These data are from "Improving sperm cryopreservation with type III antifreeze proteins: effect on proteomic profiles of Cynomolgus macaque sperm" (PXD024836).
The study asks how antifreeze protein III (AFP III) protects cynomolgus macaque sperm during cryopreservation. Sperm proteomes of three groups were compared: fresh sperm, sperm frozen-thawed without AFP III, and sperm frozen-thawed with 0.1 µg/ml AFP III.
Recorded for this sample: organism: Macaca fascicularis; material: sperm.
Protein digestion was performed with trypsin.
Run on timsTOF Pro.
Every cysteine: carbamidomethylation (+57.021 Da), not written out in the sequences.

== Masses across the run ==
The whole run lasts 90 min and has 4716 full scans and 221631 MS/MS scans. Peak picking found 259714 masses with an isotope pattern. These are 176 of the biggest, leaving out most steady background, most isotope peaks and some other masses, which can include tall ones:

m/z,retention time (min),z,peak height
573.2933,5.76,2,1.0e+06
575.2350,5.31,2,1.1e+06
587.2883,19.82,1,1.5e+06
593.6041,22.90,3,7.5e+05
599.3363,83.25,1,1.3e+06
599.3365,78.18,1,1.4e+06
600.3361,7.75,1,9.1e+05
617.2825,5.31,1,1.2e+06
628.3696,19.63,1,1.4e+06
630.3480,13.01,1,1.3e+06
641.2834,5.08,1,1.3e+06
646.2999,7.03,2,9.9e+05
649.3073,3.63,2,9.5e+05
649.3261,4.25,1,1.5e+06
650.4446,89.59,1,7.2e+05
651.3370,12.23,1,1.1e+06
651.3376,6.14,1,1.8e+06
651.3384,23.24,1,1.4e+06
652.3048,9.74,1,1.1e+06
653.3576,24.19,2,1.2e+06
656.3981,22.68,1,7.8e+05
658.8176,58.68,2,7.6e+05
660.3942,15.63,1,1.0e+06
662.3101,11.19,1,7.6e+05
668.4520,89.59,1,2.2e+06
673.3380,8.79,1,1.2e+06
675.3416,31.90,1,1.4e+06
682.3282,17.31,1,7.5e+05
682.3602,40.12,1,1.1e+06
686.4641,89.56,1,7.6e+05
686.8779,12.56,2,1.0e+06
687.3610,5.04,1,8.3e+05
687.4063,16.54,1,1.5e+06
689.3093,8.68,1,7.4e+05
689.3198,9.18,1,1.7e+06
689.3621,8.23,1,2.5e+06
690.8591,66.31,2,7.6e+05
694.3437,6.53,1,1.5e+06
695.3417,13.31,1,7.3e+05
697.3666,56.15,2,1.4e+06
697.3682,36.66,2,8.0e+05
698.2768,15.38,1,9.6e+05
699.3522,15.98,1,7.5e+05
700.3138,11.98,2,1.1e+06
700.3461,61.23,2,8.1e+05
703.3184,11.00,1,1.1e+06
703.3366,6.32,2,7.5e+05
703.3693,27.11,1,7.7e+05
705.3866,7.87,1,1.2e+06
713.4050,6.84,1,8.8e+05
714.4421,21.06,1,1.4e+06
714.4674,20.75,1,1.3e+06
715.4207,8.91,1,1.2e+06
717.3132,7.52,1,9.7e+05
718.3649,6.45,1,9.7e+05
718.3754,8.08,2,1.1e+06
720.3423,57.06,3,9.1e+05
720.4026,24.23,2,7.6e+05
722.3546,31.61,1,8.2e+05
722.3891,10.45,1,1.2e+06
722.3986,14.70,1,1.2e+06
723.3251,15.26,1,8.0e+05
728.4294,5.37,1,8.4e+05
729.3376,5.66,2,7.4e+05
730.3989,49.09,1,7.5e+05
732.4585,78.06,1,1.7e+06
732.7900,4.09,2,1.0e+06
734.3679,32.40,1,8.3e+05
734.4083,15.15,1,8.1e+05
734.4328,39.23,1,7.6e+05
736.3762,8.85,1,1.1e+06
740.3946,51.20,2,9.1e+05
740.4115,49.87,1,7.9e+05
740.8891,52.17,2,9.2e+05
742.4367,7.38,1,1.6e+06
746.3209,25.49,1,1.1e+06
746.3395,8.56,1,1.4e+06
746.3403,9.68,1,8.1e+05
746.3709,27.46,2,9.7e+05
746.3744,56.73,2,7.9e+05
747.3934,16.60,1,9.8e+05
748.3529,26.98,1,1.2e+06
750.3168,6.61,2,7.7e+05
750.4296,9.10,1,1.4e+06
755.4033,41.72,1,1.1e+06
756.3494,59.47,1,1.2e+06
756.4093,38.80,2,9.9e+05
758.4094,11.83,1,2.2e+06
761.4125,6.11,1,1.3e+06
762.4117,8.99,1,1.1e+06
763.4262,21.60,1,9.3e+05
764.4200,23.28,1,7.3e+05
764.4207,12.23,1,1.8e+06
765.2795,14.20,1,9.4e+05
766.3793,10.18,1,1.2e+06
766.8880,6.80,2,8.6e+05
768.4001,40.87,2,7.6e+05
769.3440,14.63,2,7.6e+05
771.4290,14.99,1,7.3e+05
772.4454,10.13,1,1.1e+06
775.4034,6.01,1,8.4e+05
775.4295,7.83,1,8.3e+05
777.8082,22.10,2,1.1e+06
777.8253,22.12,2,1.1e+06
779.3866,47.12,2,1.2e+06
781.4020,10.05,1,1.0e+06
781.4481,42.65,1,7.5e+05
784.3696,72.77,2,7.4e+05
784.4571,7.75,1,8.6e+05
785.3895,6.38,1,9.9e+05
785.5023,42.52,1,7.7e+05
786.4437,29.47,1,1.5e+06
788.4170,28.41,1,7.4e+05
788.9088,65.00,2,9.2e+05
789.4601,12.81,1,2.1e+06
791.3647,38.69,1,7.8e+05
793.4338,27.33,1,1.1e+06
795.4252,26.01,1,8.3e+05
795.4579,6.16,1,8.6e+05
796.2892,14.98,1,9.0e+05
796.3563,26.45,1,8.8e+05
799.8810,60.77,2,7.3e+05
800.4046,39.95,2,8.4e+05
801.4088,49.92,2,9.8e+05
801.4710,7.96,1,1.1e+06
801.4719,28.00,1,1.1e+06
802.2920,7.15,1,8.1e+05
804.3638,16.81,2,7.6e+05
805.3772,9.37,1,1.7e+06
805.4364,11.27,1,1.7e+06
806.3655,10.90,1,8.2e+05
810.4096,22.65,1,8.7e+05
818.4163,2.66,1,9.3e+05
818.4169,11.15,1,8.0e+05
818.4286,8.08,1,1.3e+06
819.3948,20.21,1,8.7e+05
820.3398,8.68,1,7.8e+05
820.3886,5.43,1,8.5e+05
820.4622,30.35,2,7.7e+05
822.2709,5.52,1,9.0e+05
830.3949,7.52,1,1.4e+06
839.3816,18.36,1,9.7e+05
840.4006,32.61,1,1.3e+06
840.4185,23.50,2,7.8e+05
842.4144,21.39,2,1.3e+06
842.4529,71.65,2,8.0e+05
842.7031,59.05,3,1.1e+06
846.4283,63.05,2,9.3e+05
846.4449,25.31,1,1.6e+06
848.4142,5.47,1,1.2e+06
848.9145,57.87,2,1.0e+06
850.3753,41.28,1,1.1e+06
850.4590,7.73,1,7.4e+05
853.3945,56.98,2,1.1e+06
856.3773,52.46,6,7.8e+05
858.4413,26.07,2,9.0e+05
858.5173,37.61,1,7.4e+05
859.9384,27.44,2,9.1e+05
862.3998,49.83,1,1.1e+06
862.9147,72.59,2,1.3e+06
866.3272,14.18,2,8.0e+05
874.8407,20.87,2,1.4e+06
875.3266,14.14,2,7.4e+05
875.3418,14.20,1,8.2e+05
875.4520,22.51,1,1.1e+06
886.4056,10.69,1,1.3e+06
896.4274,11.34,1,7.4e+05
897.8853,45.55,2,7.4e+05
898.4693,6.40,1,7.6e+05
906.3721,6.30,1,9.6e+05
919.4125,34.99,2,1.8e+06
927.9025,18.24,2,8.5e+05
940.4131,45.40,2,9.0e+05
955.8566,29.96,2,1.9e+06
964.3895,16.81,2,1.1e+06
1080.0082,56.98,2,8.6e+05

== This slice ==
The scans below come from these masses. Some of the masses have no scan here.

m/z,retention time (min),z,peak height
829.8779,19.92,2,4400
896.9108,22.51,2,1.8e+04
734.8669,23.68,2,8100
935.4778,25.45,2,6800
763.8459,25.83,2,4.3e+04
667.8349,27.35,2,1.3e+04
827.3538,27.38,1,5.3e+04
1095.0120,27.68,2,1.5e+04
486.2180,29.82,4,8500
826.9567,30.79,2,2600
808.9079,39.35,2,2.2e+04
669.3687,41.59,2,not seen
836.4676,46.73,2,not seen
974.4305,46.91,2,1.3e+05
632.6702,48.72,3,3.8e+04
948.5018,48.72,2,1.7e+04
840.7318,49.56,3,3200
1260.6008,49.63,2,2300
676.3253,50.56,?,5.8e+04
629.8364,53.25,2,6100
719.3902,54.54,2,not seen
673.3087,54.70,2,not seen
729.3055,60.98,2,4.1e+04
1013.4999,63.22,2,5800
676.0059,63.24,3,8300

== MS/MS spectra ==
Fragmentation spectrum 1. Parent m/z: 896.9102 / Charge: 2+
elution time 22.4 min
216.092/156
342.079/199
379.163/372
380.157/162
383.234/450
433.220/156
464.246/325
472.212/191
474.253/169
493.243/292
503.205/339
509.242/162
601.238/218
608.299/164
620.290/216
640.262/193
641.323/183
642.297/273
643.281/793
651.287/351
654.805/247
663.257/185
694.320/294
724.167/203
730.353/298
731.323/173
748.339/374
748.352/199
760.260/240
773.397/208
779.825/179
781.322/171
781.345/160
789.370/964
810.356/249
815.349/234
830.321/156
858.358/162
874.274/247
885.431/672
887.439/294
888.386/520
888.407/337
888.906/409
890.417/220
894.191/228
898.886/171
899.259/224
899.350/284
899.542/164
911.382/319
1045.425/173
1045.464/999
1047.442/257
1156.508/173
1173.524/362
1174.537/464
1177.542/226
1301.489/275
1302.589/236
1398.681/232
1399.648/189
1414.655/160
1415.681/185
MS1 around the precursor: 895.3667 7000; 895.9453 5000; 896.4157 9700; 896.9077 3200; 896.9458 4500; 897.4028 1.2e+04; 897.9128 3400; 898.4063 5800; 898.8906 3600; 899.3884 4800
Putative peptide: SQYLQQCPFEEHVK
How sure: very strong, 99%
Labelled peaks:
1045.464,y8
789.370,y12(2+)
885.431,y7
1174.537,y9 M+1
383.234,y3
888.906,precursor-NH3(2+) M+1
379.163,b3
1173.524,y9
651.287,y10(2+)
503.205,internal PFEE
888.407,precursor-NH3(2+)
730.353,b6-H2O
642.297,y10-H2O(2+)
815.349,b13-NH3(2+)
620.290,b5
748.352,b6
640.262,internal PFEEH
641.323,y5
731.323,b6-NH3
1156.508,y9-NH3
1414.655,y11
216.092,b2

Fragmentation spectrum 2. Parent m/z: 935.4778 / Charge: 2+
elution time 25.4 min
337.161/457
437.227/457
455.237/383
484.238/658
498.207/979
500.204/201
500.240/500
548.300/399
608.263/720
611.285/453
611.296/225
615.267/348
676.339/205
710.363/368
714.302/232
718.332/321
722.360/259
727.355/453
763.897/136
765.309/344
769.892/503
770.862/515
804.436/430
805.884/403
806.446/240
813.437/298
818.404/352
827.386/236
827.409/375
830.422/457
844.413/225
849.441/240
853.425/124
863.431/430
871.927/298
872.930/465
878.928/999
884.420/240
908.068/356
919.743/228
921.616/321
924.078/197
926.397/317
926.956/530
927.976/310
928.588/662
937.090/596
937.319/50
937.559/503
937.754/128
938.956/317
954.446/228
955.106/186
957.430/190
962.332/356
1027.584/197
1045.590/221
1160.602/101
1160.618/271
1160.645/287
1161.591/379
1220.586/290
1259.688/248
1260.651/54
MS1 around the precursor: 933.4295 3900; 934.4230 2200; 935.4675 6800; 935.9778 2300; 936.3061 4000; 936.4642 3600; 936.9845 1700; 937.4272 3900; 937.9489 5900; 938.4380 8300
Putative peptide: IMTHQVDQLKEEISAK
How sure: strong, 90%
Labelled peaks:
804.436,y7
710.363,b6
818.404,b14-NH3(2+)
813.437,y14(2+)
1160.618,y10
1259.688,y11
611.296,b5
1045.590,y9
676.339,y6
1027.584,y9-H2O
853.425,b15-H2O(2+)

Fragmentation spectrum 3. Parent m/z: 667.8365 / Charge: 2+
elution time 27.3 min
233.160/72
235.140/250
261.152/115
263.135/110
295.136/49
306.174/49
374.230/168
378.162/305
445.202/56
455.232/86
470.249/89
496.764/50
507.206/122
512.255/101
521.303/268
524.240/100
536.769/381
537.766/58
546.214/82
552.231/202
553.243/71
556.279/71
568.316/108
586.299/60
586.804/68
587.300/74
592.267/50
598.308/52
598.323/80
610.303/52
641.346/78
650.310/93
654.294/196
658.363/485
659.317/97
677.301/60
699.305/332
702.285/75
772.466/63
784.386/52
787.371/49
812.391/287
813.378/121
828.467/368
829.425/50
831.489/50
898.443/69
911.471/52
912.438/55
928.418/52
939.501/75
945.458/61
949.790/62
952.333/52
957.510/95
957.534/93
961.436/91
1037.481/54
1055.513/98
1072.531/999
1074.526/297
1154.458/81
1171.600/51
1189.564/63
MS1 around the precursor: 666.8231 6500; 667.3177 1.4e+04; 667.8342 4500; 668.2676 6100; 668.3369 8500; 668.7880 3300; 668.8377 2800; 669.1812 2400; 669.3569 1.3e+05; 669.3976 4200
Putative peptide: YVDEGLHFINK
How sure: very strong, 99%
Labelled peaks:
1072.531,y9
658.363,y5
536.769,y9(2+)
828.467,y7
378.162,b3
1074.526,b9
521.303,y4
235.140,a2
374.230,y3
507.206,b4
261.152,y2
263.135,b2
512.255,internal HFIN
1055.513,y9-NH3
659.317,precursor-NH3(2+)
957.510,y8
961.436,b8
470.249,y8-H2O(2+)
546.214,b5-H2O
641.346,y5-NH3
939.501,y8-H2O
587.300,y10(2+) M+2
586.804,y10(2+) M+1
677.301,b6
586.299,y10(2+)
537.766,b9(2+)
1171.600,y10

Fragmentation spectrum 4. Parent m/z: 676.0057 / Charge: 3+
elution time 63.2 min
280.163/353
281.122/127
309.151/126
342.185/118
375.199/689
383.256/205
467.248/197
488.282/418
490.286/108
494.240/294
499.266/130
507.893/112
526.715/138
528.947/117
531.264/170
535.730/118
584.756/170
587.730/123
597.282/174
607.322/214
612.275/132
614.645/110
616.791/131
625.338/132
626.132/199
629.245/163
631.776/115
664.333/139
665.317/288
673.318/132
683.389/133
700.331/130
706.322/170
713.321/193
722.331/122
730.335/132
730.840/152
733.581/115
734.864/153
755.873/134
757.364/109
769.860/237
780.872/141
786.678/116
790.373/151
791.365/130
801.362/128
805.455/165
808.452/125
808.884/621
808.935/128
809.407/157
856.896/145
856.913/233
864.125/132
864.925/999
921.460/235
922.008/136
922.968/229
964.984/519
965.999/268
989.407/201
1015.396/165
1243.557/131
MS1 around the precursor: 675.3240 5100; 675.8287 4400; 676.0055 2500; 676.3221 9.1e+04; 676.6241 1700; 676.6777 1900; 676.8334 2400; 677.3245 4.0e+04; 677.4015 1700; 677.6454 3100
Putative peptide: PSIIGVNNHECGFLLPMK
How sure: very strong, 99%
Labelled peaks:
864.925,y15(2+)
375.199,y3
964.984,y17(2+)
488.282,y4
280.163,b3-H2O
769.860,b14(2+)
921.460,y16(2+)
713.321,b13(2+)
531.264,b10(2+)
805.455,y7
730.840,y12(2+) M+1
673.318,y11(2+)
730.335,y12(2+)
614.645,y16(3+)

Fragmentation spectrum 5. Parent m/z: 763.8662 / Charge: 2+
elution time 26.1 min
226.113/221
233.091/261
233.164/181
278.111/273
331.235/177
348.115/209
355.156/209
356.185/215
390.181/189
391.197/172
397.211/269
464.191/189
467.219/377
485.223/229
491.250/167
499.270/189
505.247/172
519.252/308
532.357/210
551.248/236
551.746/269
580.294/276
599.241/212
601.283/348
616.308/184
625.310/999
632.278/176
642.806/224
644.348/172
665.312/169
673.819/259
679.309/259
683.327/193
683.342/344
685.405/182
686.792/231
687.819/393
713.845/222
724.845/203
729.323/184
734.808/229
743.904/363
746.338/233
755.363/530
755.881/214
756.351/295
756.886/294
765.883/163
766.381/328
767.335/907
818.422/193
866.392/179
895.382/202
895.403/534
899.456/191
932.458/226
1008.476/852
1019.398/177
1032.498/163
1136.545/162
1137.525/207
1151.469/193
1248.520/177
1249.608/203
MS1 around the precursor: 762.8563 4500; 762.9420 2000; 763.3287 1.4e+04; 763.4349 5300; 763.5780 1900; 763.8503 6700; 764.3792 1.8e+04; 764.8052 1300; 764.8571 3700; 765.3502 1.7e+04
Putative peptide: YNLQLQHYYER
How sure: very strong, 99%
Labelled peaks:
625.310,y9(2+)
767.335,y5
1008.476,y7
895.403,y6
755.363,precursor-NH3(2+)
467.219,y3
519.252,b4
278.111,b2
673.819,y10-NH3(2+)
1249.608,y9
464.191,internal HYY
616.308,y9-H2O(2+)
391.197,b3
1136.545,y8

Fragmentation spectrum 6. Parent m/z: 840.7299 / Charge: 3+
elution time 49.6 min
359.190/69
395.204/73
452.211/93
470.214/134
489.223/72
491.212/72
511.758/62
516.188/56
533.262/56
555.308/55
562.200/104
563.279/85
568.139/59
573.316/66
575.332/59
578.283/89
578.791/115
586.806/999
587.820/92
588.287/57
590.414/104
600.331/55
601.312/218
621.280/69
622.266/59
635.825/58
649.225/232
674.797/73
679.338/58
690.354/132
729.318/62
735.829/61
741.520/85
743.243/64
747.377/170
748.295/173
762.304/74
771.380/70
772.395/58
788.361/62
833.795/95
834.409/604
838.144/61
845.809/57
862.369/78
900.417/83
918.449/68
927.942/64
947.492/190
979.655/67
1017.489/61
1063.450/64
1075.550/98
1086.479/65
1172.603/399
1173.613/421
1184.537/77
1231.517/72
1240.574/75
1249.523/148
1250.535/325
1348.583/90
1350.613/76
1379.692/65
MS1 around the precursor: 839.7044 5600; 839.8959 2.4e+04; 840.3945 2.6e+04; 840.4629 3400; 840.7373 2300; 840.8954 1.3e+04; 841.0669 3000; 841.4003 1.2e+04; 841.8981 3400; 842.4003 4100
Putative peptide: STGIEISTESEDVPQLSGETAIEK
How sure: strong, 90%
Labelled peaks:
586.806,y11(2+)
834.409,y8
1173.613,y11 M+1
1172.603,y11
601.312,b6
947.492,y9
747.377,y7
1249.523,b12
470.214,b5-H2O
690.354,y6
1075.550,y10
1348.583,b13
578.283,y11-NH3(2+)
900.417,b9-H2O
1231.517,b12-H2O
771.380,b8-H2O
359.190,b4
573.316,a6

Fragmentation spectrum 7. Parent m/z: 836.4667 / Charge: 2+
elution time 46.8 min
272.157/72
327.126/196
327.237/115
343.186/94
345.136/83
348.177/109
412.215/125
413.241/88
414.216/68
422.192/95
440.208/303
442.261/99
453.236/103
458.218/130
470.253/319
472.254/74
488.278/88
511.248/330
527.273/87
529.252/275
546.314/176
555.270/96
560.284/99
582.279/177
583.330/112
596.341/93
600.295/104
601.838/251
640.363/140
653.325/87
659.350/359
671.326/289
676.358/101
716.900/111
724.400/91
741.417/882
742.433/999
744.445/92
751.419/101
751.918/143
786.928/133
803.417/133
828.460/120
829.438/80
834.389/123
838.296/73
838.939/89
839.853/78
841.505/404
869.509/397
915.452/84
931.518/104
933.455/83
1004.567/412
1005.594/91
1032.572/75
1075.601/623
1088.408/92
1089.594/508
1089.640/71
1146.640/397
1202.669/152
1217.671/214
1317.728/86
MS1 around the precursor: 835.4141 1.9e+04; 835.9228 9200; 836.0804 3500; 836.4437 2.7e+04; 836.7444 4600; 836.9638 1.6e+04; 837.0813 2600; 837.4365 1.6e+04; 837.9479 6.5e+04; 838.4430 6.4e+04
Putative peptide: VAALDLGYKPGVEAIR
How sure: very strong, 99%
Labelled peaks:
741.417,y7
1089.594,y10
869.509,y8
659.350,y12(2+)
470.253,b5
601.838,y11(2+)
1202.669,y11
751.918,y14(2+) M+1
640.363,b7
786.928,y15(2+)
803.417,b8
583.330,b6
931.518,b9
751.419,y14(2+)
442.261,a5
724.400,y7-NH3
488.278,y4
1317.728,y12
1032.572,y9

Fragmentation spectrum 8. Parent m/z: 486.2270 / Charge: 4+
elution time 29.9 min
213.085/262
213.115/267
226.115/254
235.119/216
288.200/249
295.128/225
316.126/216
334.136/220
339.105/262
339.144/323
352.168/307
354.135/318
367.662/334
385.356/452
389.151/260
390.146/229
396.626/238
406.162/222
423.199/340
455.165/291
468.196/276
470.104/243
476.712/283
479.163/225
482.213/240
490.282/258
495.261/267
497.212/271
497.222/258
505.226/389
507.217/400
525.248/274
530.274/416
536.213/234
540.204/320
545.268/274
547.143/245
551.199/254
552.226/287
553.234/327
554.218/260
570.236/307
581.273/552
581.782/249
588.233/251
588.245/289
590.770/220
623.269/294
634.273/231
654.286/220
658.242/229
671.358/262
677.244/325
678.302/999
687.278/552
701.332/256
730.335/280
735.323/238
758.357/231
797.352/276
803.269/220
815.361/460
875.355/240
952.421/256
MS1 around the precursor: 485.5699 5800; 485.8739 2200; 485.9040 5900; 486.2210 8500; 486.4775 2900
Putative peptide: FFQEEVIPHHSEWEK
How sure: strong, 90%
Labelled peaks:
678.302,y5
815.361,y6
423.199,b3
476.712,y7(2+)
468.196,y7-NH3(2+)
797.352,y6-H2O
952.421,y7
581.782,y9(2+)

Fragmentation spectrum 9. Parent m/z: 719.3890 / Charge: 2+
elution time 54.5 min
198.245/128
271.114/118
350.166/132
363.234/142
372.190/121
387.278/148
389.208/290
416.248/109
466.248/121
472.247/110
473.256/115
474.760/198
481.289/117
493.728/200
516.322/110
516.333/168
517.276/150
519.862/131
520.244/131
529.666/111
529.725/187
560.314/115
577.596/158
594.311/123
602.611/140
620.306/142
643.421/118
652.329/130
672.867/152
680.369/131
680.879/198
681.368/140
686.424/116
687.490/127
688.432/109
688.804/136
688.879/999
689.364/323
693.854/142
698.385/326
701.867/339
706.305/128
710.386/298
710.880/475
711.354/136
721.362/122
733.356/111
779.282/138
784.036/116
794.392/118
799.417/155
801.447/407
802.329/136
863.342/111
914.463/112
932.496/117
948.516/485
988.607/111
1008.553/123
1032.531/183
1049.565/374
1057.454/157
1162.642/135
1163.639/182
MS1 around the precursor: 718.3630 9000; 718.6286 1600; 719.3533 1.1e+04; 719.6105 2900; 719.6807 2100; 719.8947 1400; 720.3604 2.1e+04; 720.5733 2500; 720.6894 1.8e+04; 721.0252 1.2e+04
Putative peptide: QFLTFDK(carb)QVLR
How sure: strong, 85%
Other candidates: another sequence or form, very weak, 15%
Labelled peaks:
948.516,y7
710.880,precursor-NH3(2+)
801.447,y6
1049.565,y8
710.386,precursor-H2O(2+)
389.208,b3
474.760,y7(2+)
1032.531,y8-NH3
1163.639,y9 M+1
620.306,b5-NH3
1162.642,y9
372.190,b3-NH3
466.248,y7-NH3(2+)
686.424,y5
472.247,b4-H2O

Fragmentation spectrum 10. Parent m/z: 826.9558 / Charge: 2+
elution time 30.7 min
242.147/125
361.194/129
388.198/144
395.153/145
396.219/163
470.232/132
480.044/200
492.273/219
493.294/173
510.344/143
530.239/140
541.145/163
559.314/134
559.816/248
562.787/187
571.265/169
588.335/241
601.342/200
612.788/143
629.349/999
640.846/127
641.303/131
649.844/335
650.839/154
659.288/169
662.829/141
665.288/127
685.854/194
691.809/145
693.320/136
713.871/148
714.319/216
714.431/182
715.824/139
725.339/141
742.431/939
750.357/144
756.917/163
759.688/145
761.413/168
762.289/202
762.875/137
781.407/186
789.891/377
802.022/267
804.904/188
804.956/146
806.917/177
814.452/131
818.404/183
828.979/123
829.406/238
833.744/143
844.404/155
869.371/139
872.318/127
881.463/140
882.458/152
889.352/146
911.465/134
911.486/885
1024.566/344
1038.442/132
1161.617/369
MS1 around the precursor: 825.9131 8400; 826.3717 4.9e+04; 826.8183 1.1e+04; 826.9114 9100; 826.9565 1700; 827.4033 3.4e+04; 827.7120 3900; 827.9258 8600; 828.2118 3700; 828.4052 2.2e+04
Putative peptide: LQLHHLPPEQLATR
How sure: very strong, 99%
Labelled peaks:
629.349,b5
742.431,b6
911.486,y8
1161.617,y10
1024.566,y9
649.844,y11(2+)
588.335,y5
714.431,a6
761.413,y13-H2O(2+)
814.452,y7
640.846,y11-H2O(2+)
242.147,b2

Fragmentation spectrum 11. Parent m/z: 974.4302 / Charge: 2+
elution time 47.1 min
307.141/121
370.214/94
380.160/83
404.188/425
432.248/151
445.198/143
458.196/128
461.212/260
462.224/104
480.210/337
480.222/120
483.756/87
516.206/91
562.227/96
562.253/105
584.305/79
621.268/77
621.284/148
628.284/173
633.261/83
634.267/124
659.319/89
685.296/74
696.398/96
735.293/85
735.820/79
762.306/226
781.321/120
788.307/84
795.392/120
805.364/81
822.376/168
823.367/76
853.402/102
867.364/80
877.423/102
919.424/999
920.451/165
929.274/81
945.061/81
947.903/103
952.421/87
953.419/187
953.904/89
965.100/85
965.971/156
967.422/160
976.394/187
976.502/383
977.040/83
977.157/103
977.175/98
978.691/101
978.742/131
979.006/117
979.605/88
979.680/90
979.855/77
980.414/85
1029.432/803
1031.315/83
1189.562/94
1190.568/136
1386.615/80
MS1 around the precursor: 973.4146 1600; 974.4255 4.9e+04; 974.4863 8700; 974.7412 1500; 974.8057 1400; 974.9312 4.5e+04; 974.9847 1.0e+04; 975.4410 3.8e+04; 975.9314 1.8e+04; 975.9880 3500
Putative peptide: GSAELYCGSDIYEAVASR
How sure: weak, 60%
Other candidates: another sequence or form, weak, 40%
Labelled peaks:
432.248,y4
621.284,b6
781.321,b7
795.392,y7

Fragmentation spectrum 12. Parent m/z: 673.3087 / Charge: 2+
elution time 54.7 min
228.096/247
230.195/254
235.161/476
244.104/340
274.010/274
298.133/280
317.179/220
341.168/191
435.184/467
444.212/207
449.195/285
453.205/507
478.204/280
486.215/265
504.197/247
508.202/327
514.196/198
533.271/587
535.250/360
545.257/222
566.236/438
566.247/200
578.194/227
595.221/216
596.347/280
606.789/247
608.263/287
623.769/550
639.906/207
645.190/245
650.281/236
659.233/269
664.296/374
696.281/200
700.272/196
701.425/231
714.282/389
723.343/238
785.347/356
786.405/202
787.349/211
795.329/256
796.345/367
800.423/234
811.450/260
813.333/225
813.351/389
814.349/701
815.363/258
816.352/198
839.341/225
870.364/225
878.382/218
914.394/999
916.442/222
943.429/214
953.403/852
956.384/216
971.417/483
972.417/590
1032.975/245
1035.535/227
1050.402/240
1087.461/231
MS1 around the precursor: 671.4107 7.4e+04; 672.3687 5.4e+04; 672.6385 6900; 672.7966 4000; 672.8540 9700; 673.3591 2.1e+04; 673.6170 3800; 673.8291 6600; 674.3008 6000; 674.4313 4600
Putative peptide: DHSLCTVTGWGL
How sure: moderate, 80%
Other candidates: another sequence or form, very weak, 20%
Labelled peaks:
914.394,b8
953.403,b9-H2O
972.417,b9 M+1
533.271,y5
453.205,b4
971.417,b9
714.282,b6
813.351,b7
664.296,precursor-H2O(2+)
486.215,b9(2+)
795.329,b7-H2O
606.789,y11-H2O(2+)
595.221,b5-H2O
943.429,a9
696.281,b6-H2O

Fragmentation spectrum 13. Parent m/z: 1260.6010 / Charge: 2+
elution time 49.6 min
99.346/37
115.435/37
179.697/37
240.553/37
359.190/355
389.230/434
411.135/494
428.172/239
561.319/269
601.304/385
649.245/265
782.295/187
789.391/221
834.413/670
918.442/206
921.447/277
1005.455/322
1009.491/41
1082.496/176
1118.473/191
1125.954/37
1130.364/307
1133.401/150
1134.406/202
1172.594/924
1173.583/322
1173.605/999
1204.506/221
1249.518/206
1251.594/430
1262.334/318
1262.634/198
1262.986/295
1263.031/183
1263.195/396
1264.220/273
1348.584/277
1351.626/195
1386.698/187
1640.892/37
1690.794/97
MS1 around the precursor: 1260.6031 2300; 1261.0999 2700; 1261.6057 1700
The same neutral mass as scan 6, in a different charge state and at about the same time. The peaks in common include that scan's b4, b6, b12, b13, y8 and y11.
Putative peptide: STGIEISTESEDVPQLSGETAIEK
How sure: strong, 90%
Labelled peaks:
1173.605,y11 M+1
1172.594,y11
834.413,y8
389.230,y3
1251.594,precursor-H2O(2+)
601.304,b6
359.190,b4
1005.455,b10
1348.584,b13
561.319,y5
789.391,b8
918.442,b9
1249.518,b12
1386.698,y13

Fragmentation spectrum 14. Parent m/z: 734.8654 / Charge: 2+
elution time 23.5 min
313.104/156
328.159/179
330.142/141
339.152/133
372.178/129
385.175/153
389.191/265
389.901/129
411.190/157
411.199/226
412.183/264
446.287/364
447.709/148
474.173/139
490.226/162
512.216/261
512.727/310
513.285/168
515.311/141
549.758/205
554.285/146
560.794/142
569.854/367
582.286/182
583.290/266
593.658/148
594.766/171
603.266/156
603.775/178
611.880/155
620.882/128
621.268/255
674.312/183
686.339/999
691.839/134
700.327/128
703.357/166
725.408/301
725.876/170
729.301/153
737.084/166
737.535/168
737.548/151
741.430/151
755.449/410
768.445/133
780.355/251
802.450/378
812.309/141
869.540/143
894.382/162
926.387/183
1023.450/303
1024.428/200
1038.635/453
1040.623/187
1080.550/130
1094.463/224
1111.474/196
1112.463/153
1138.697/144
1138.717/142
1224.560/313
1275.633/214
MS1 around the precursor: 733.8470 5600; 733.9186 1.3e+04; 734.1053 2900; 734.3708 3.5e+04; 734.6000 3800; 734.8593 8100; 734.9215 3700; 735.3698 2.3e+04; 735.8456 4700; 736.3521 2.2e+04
Putative peptide: PPGHYDINESLVK
How sure: weak, 50%
Other candidates: another sequence or form, weak, 50%
Labelled peaks:
686.339,y12(2+)
802.450,y7
446.287,y4
1023.450,b9
389.191,b4
780.355,b7
603.775,b11-NH3(2+)
725.876,precursor-H2O(2+)
447.709,b8(2+)
1080.550,y9

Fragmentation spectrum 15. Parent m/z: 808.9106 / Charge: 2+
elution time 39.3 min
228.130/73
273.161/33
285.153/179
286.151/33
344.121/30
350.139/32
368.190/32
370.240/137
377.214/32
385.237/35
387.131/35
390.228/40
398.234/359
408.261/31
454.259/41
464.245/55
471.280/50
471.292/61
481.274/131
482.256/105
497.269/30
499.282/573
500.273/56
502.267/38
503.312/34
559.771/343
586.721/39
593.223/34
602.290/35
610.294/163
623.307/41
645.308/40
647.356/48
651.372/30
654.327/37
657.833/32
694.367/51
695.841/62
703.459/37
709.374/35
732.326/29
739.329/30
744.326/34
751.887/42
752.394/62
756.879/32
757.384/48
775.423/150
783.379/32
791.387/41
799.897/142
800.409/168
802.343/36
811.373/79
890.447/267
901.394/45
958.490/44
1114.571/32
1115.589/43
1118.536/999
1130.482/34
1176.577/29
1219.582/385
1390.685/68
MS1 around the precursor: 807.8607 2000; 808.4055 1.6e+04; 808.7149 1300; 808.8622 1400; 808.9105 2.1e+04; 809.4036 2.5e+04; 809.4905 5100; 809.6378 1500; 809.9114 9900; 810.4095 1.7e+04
Putative peptide: NLGLTPMDQGSLTAAK
How sure: very strong, 99%
Labelled peaks:
1118.536,y11
499.282,b5
1219.582,y12
398.234,b4
559.771,y11(2+)
890.447,y9
285.153,b3
610.294,y12(2+)
775.423,y8
799.897,precursor-H2O(2+)
370.240,a4
481.274,b5-H2O
482.256,b5-NH3
228.130,b2
752.394,y15(2+) M+1
751.887,y15(2+)
390.228,y4
385.237,internal LGLT
503.312,y5
657.833,y13-H2O(2+)
344.121,internal PMD

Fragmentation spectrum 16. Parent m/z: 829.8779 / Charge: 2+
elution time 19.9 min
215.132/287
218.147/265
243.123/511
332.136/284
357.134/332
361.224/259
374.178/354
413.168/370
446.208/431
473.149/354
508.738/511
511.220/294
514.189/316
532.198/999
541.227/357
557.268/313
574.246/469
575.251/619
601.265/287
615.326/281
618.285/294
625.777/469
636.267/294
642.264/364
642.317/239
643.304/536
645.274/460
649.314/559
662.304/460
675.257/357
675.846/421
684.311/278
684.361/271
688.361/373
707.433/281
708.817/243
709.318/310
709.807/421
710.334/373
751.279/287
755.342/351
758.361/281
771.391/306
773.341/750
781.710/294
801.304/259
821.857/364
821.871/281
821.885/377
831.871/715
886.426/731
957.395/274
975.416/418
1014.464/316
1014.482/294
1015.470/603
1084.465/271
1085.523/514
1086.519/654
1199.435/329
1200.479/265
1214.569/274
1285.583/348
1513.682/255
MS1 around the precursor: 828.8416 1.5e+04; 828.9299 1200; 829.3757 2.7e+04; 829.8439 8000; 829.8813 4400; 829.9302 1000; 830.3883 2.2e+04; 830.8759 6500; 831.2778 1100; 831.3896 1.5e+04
Putative peptide: LEMAEAQDSHTEVAK
How sure: very strong, 99%
Labelled peaks:
773.341,b7
886.426,y8
1086.519,y10 M+1
643.304,y12(2+)
1085.523,y10
574.246,b5
975.416,b9
374.178,b3
755.342,b7-H2O
1285.583,y12
709.318,y13(2+) M+1
771.391,y7
1014.482,y9
957.395,b9-H2O
1214.569,y11
684.361,y6
218.147,y2
708.817,y13(2+)

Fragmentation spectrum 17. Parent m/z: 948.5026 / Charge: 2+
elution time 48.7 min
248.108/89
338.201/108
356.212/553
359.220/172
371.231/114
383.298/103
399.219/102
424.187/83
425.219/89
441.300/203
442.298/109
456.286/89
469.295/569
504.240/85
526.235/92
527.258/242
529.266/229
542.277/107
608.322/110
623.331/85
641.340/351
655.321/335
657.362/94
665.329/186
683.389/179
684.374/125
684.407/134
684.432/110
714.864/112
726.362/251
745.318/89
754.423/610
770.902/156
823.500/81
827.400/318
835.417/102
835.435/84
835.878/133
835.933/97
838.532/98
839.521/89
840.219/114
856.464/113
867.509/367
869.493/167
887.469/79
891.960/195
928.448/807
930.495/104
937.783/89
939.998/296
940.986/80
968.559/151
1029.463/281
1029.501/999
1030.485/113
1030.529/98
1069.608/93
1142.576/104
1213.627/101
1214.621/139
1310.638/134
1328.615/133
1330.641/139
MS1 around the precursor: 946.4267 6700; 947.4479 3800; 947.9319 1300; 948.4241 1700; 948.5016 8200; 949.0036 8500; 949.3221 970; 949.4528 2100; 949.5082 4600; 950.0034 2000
Putative peptide: IIEIVDAITTTAQSHQR
How sure: very strong, 99%
Labelled peaks:
1029.501,y9
928.448,y8
754.423,b7
469.295,b4
356.212,b3
867.509,b8
655.321,y5
827.400,y7
939.998,precursor-NH3(2+)
726.362,y6
527.258,y4
441.300,a4
891.960,y16(2+)
683.389,b6
770.902,y14(2+)
968.559,b9
1214.621,y11 M+1
1310.638,y12-H2O
1328.615,y12
338.201,b3-H2O
1142.576,y10
399.219,internal IVDA
1213.627,y11
835.933,y15(2+) M+1
1069.608,b10
835.435,y15(2+)
424.187,internal AQSH

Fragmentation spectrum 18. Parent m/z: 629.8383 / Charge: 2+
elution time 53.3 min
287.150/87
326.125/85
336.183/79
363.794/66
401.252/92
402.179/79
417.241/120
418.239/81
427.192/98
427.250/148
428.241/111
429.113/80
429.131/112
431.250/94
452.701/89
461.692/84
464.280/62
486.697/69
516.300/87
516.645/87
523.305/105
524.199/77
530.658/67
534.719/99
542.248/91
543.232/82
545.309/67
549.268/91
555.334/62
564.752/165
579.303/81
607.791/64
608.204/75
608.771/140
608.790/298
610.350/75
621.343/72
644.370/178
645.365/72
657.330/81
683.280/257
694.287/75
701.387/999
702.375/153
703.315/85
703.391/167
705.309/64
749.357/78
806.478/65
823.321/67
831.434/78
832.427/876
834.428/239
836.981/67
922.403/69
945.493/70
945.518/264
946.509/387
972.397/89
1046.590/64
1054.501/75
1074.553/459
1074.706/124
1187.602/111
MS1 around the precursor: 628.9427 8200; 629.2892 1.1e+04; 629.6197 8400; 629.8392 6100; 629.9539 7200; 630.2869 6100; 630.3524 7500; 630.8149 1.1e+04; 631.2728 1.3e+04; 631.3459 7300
Putative peptide: ALELMGVQLER
How sure: very strong, 99%
Labelled peaks:
701.387,y6
832.427,y7
1074.553,y9
945.518,y8
644.370,y5
427.250,b4
417.241,y3
545.309,y4

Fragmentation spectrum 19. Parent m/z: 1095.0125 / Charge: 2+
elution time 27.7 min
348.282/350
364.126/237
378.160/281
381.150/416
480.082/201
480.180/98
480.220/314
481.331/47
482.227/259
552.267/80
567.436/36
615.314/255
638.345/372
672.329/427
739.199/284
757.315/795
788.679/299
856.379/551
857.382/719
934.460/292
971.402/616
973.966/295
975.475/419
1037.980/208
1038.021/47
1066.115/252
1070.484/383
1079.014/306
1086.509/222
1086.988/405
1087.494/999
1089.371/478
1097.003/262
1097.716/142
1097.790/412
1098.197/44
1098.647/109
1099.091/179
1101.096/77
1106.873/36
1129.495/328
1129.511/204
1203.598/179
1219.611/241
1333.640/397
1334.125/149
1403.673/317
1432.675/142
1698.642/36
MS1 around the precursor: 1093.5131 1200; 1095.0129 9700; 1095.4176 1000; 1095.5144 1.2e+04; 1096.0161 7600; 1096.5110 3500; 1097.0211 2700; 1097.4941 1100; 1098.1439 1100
Putative peptide: NEHVNYVDVGGAYVGPTQNR
How sure: strong, 90%
Labelled peaks:
757.315,b6
971.402,b8
856.379,b7
672.329,y6
381.150,b3
1333.640,y13
1070.484,b9
480.220,b4
934.460,y8
378.160,internal YVD
615.314,y5
364.126,b3-NH3
1086.509,precursor-NH3(2+)
1038.021,y19(2+)

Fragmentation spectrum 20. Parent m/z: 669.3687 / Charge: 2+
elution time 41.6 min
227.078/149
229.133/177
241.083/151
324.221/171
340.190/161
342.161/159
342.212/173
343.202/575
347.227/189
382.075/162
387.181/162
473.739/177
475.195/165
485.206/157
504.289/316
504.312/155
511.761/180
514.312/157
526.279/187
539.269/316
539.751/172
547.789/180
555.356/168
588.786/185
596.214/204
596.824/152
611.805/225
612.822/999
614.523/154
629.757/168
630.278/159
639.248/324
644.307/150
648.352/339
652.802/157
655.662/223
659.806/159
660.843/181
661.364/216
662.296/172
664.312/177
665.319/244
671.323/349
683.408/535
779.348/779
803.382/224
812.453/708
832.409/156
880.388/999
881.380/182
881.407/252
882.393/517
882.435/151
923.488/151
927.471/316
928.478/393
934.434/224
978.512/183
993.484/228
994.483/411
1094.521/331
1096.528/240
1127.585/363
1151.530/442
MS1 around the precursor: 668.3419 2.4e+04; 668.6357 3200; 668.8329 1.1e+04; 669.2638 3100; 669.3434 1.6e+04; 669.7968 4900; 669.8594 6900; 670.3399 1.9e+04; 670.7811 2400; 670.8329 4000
Putative peptide: LPSLDEQVIPAR
How sure: very strong, 99%
Labelled peaks:
612.822,y11(2+)
812.453,y7
343.202,y3
683.408,y6
1127.585,y10
927.471,y8
526.279,b5
978.512,b9-NH3
660.843,precursor-NH3(2+)
342.212,y6(2+)
555.356,y5
882.435,b8

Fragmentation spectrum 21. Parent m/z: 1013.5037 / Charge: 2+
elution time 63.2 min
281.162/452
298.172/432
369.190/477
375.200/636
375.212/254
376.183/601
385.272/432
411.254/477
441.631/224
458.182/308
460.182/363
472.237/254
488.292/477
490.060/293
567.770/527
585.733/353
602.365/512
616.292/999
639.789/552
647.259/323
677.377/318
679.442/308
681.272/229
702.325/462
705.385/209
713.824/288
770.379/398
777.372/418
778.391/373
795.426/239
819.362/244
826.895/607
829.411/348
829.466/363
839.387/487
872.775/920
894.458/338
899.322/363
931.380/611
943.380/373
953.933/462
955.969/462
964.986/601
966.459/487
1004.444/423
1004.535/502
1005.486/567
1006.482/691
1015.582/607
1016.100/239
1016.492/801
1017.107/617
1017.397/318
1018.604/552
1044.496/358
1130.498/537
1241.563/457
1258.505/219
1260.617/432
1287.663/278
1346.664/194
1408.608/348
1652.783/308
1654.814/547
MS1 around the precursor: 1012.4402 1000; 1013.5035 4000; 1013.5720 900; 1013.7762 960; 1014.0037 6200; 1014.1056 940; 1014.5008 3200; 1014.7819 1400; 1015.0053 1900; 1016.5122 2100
The same neutral mass as scan 4, in a different charge state and at about the same time. The peaks in common include scan 4's y3, y4 and y17(2+).
Putative peptide: PSIIGVNNHECGFLLPMK
How sure: weak, 50%
Other candidates: another sequence or form, weak, 50%
Labelled peaks:
616.292,y10(2+)
375.200,y3
964.986,y17(2+)
639.789,b12(2+)
411.254,b4
488.292,y4
955.969,y17-H2O(2+)
298.172,b3
778.391,b8-NH3
1044.496,b10-NH3
1408.608,b13-NH3
795.426,b8

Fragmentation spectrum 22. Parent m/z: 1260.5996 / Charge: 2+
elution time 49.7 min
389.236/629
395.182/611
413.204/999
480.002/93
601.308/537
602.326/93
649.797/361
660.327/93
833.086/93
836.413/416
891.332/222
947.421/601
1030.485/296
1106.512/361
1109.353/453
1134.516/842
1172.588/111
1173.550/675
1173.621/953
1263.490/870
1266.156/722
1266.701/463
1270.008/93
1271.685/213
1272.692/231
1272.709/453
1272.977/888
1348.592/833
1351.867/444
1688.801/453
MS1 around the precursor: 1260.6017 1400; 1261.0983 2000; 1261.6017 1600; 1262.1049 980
Same precursor as scan 13 and at about the same time. Shared peaks include scan 13's b6, b13, y3 and y11.
Putative peptide: STGIEISTESEDVPQLSGETAIEK
How sure: weak, 60%
Other candidates: another sequence or form, weak, 40%
Labelled peaks:
1134.516,b11
1348.592,b13
389.236,y3
601.308,b6
1106.512,a11
1272.692,y12 M+1
1271.685,y12
1172.588,y11

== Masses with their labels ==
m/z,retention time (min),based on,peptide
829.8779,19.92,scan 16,LEMAEAQDSHTEVAK
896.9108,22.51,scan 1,SQYLQQCPFEEHVK
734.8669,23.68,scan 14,PPGHYDINESLVK (uncertain)
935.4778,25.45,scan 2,IMTHQVDQLKEEISAK
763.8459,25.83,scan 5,YNLQLQHYYER
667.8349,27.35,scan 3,YVDEGLHFINK
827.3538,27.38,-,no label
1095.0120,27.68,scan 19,NEHVNYVDVGGAYVGPTQNR
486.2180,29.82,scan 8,FFQEEVIPHHSEWEK
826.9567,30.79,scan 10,LQLHHLPPEQLATR
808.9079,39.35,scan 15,NLGLTPMDQGSLTAAK
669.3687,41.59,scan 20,LPSLDEQVIPAR
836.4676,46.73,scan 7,VAALDLGYKPGVEAIR
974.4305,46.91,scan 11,GSAELYCGSDIYEAVASR (uncertain)
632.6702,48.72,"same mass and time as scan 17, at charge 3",IIEIVDAITTTAQSHQR
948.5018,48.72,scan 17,IIEIVDAITTTAQSHQR
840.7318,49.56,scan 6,STGIEISTESEDVPQLSGETAIEK
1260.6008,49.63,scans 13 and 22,STGIEISTESEDVPQLSGETAIEK
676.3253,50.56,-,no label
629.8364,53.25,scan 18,ALELMGVQLER
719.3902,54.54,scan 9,QFLTFDK(carb)QVLR
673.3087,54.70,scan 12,DHSLCTVTGWGL (uncertain)
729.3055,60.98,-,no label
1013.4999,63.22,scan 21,PSIIGVNNHECGFLLPMK (uncertain)
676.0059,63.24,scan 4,PSIIGVNNHECGFLLPMK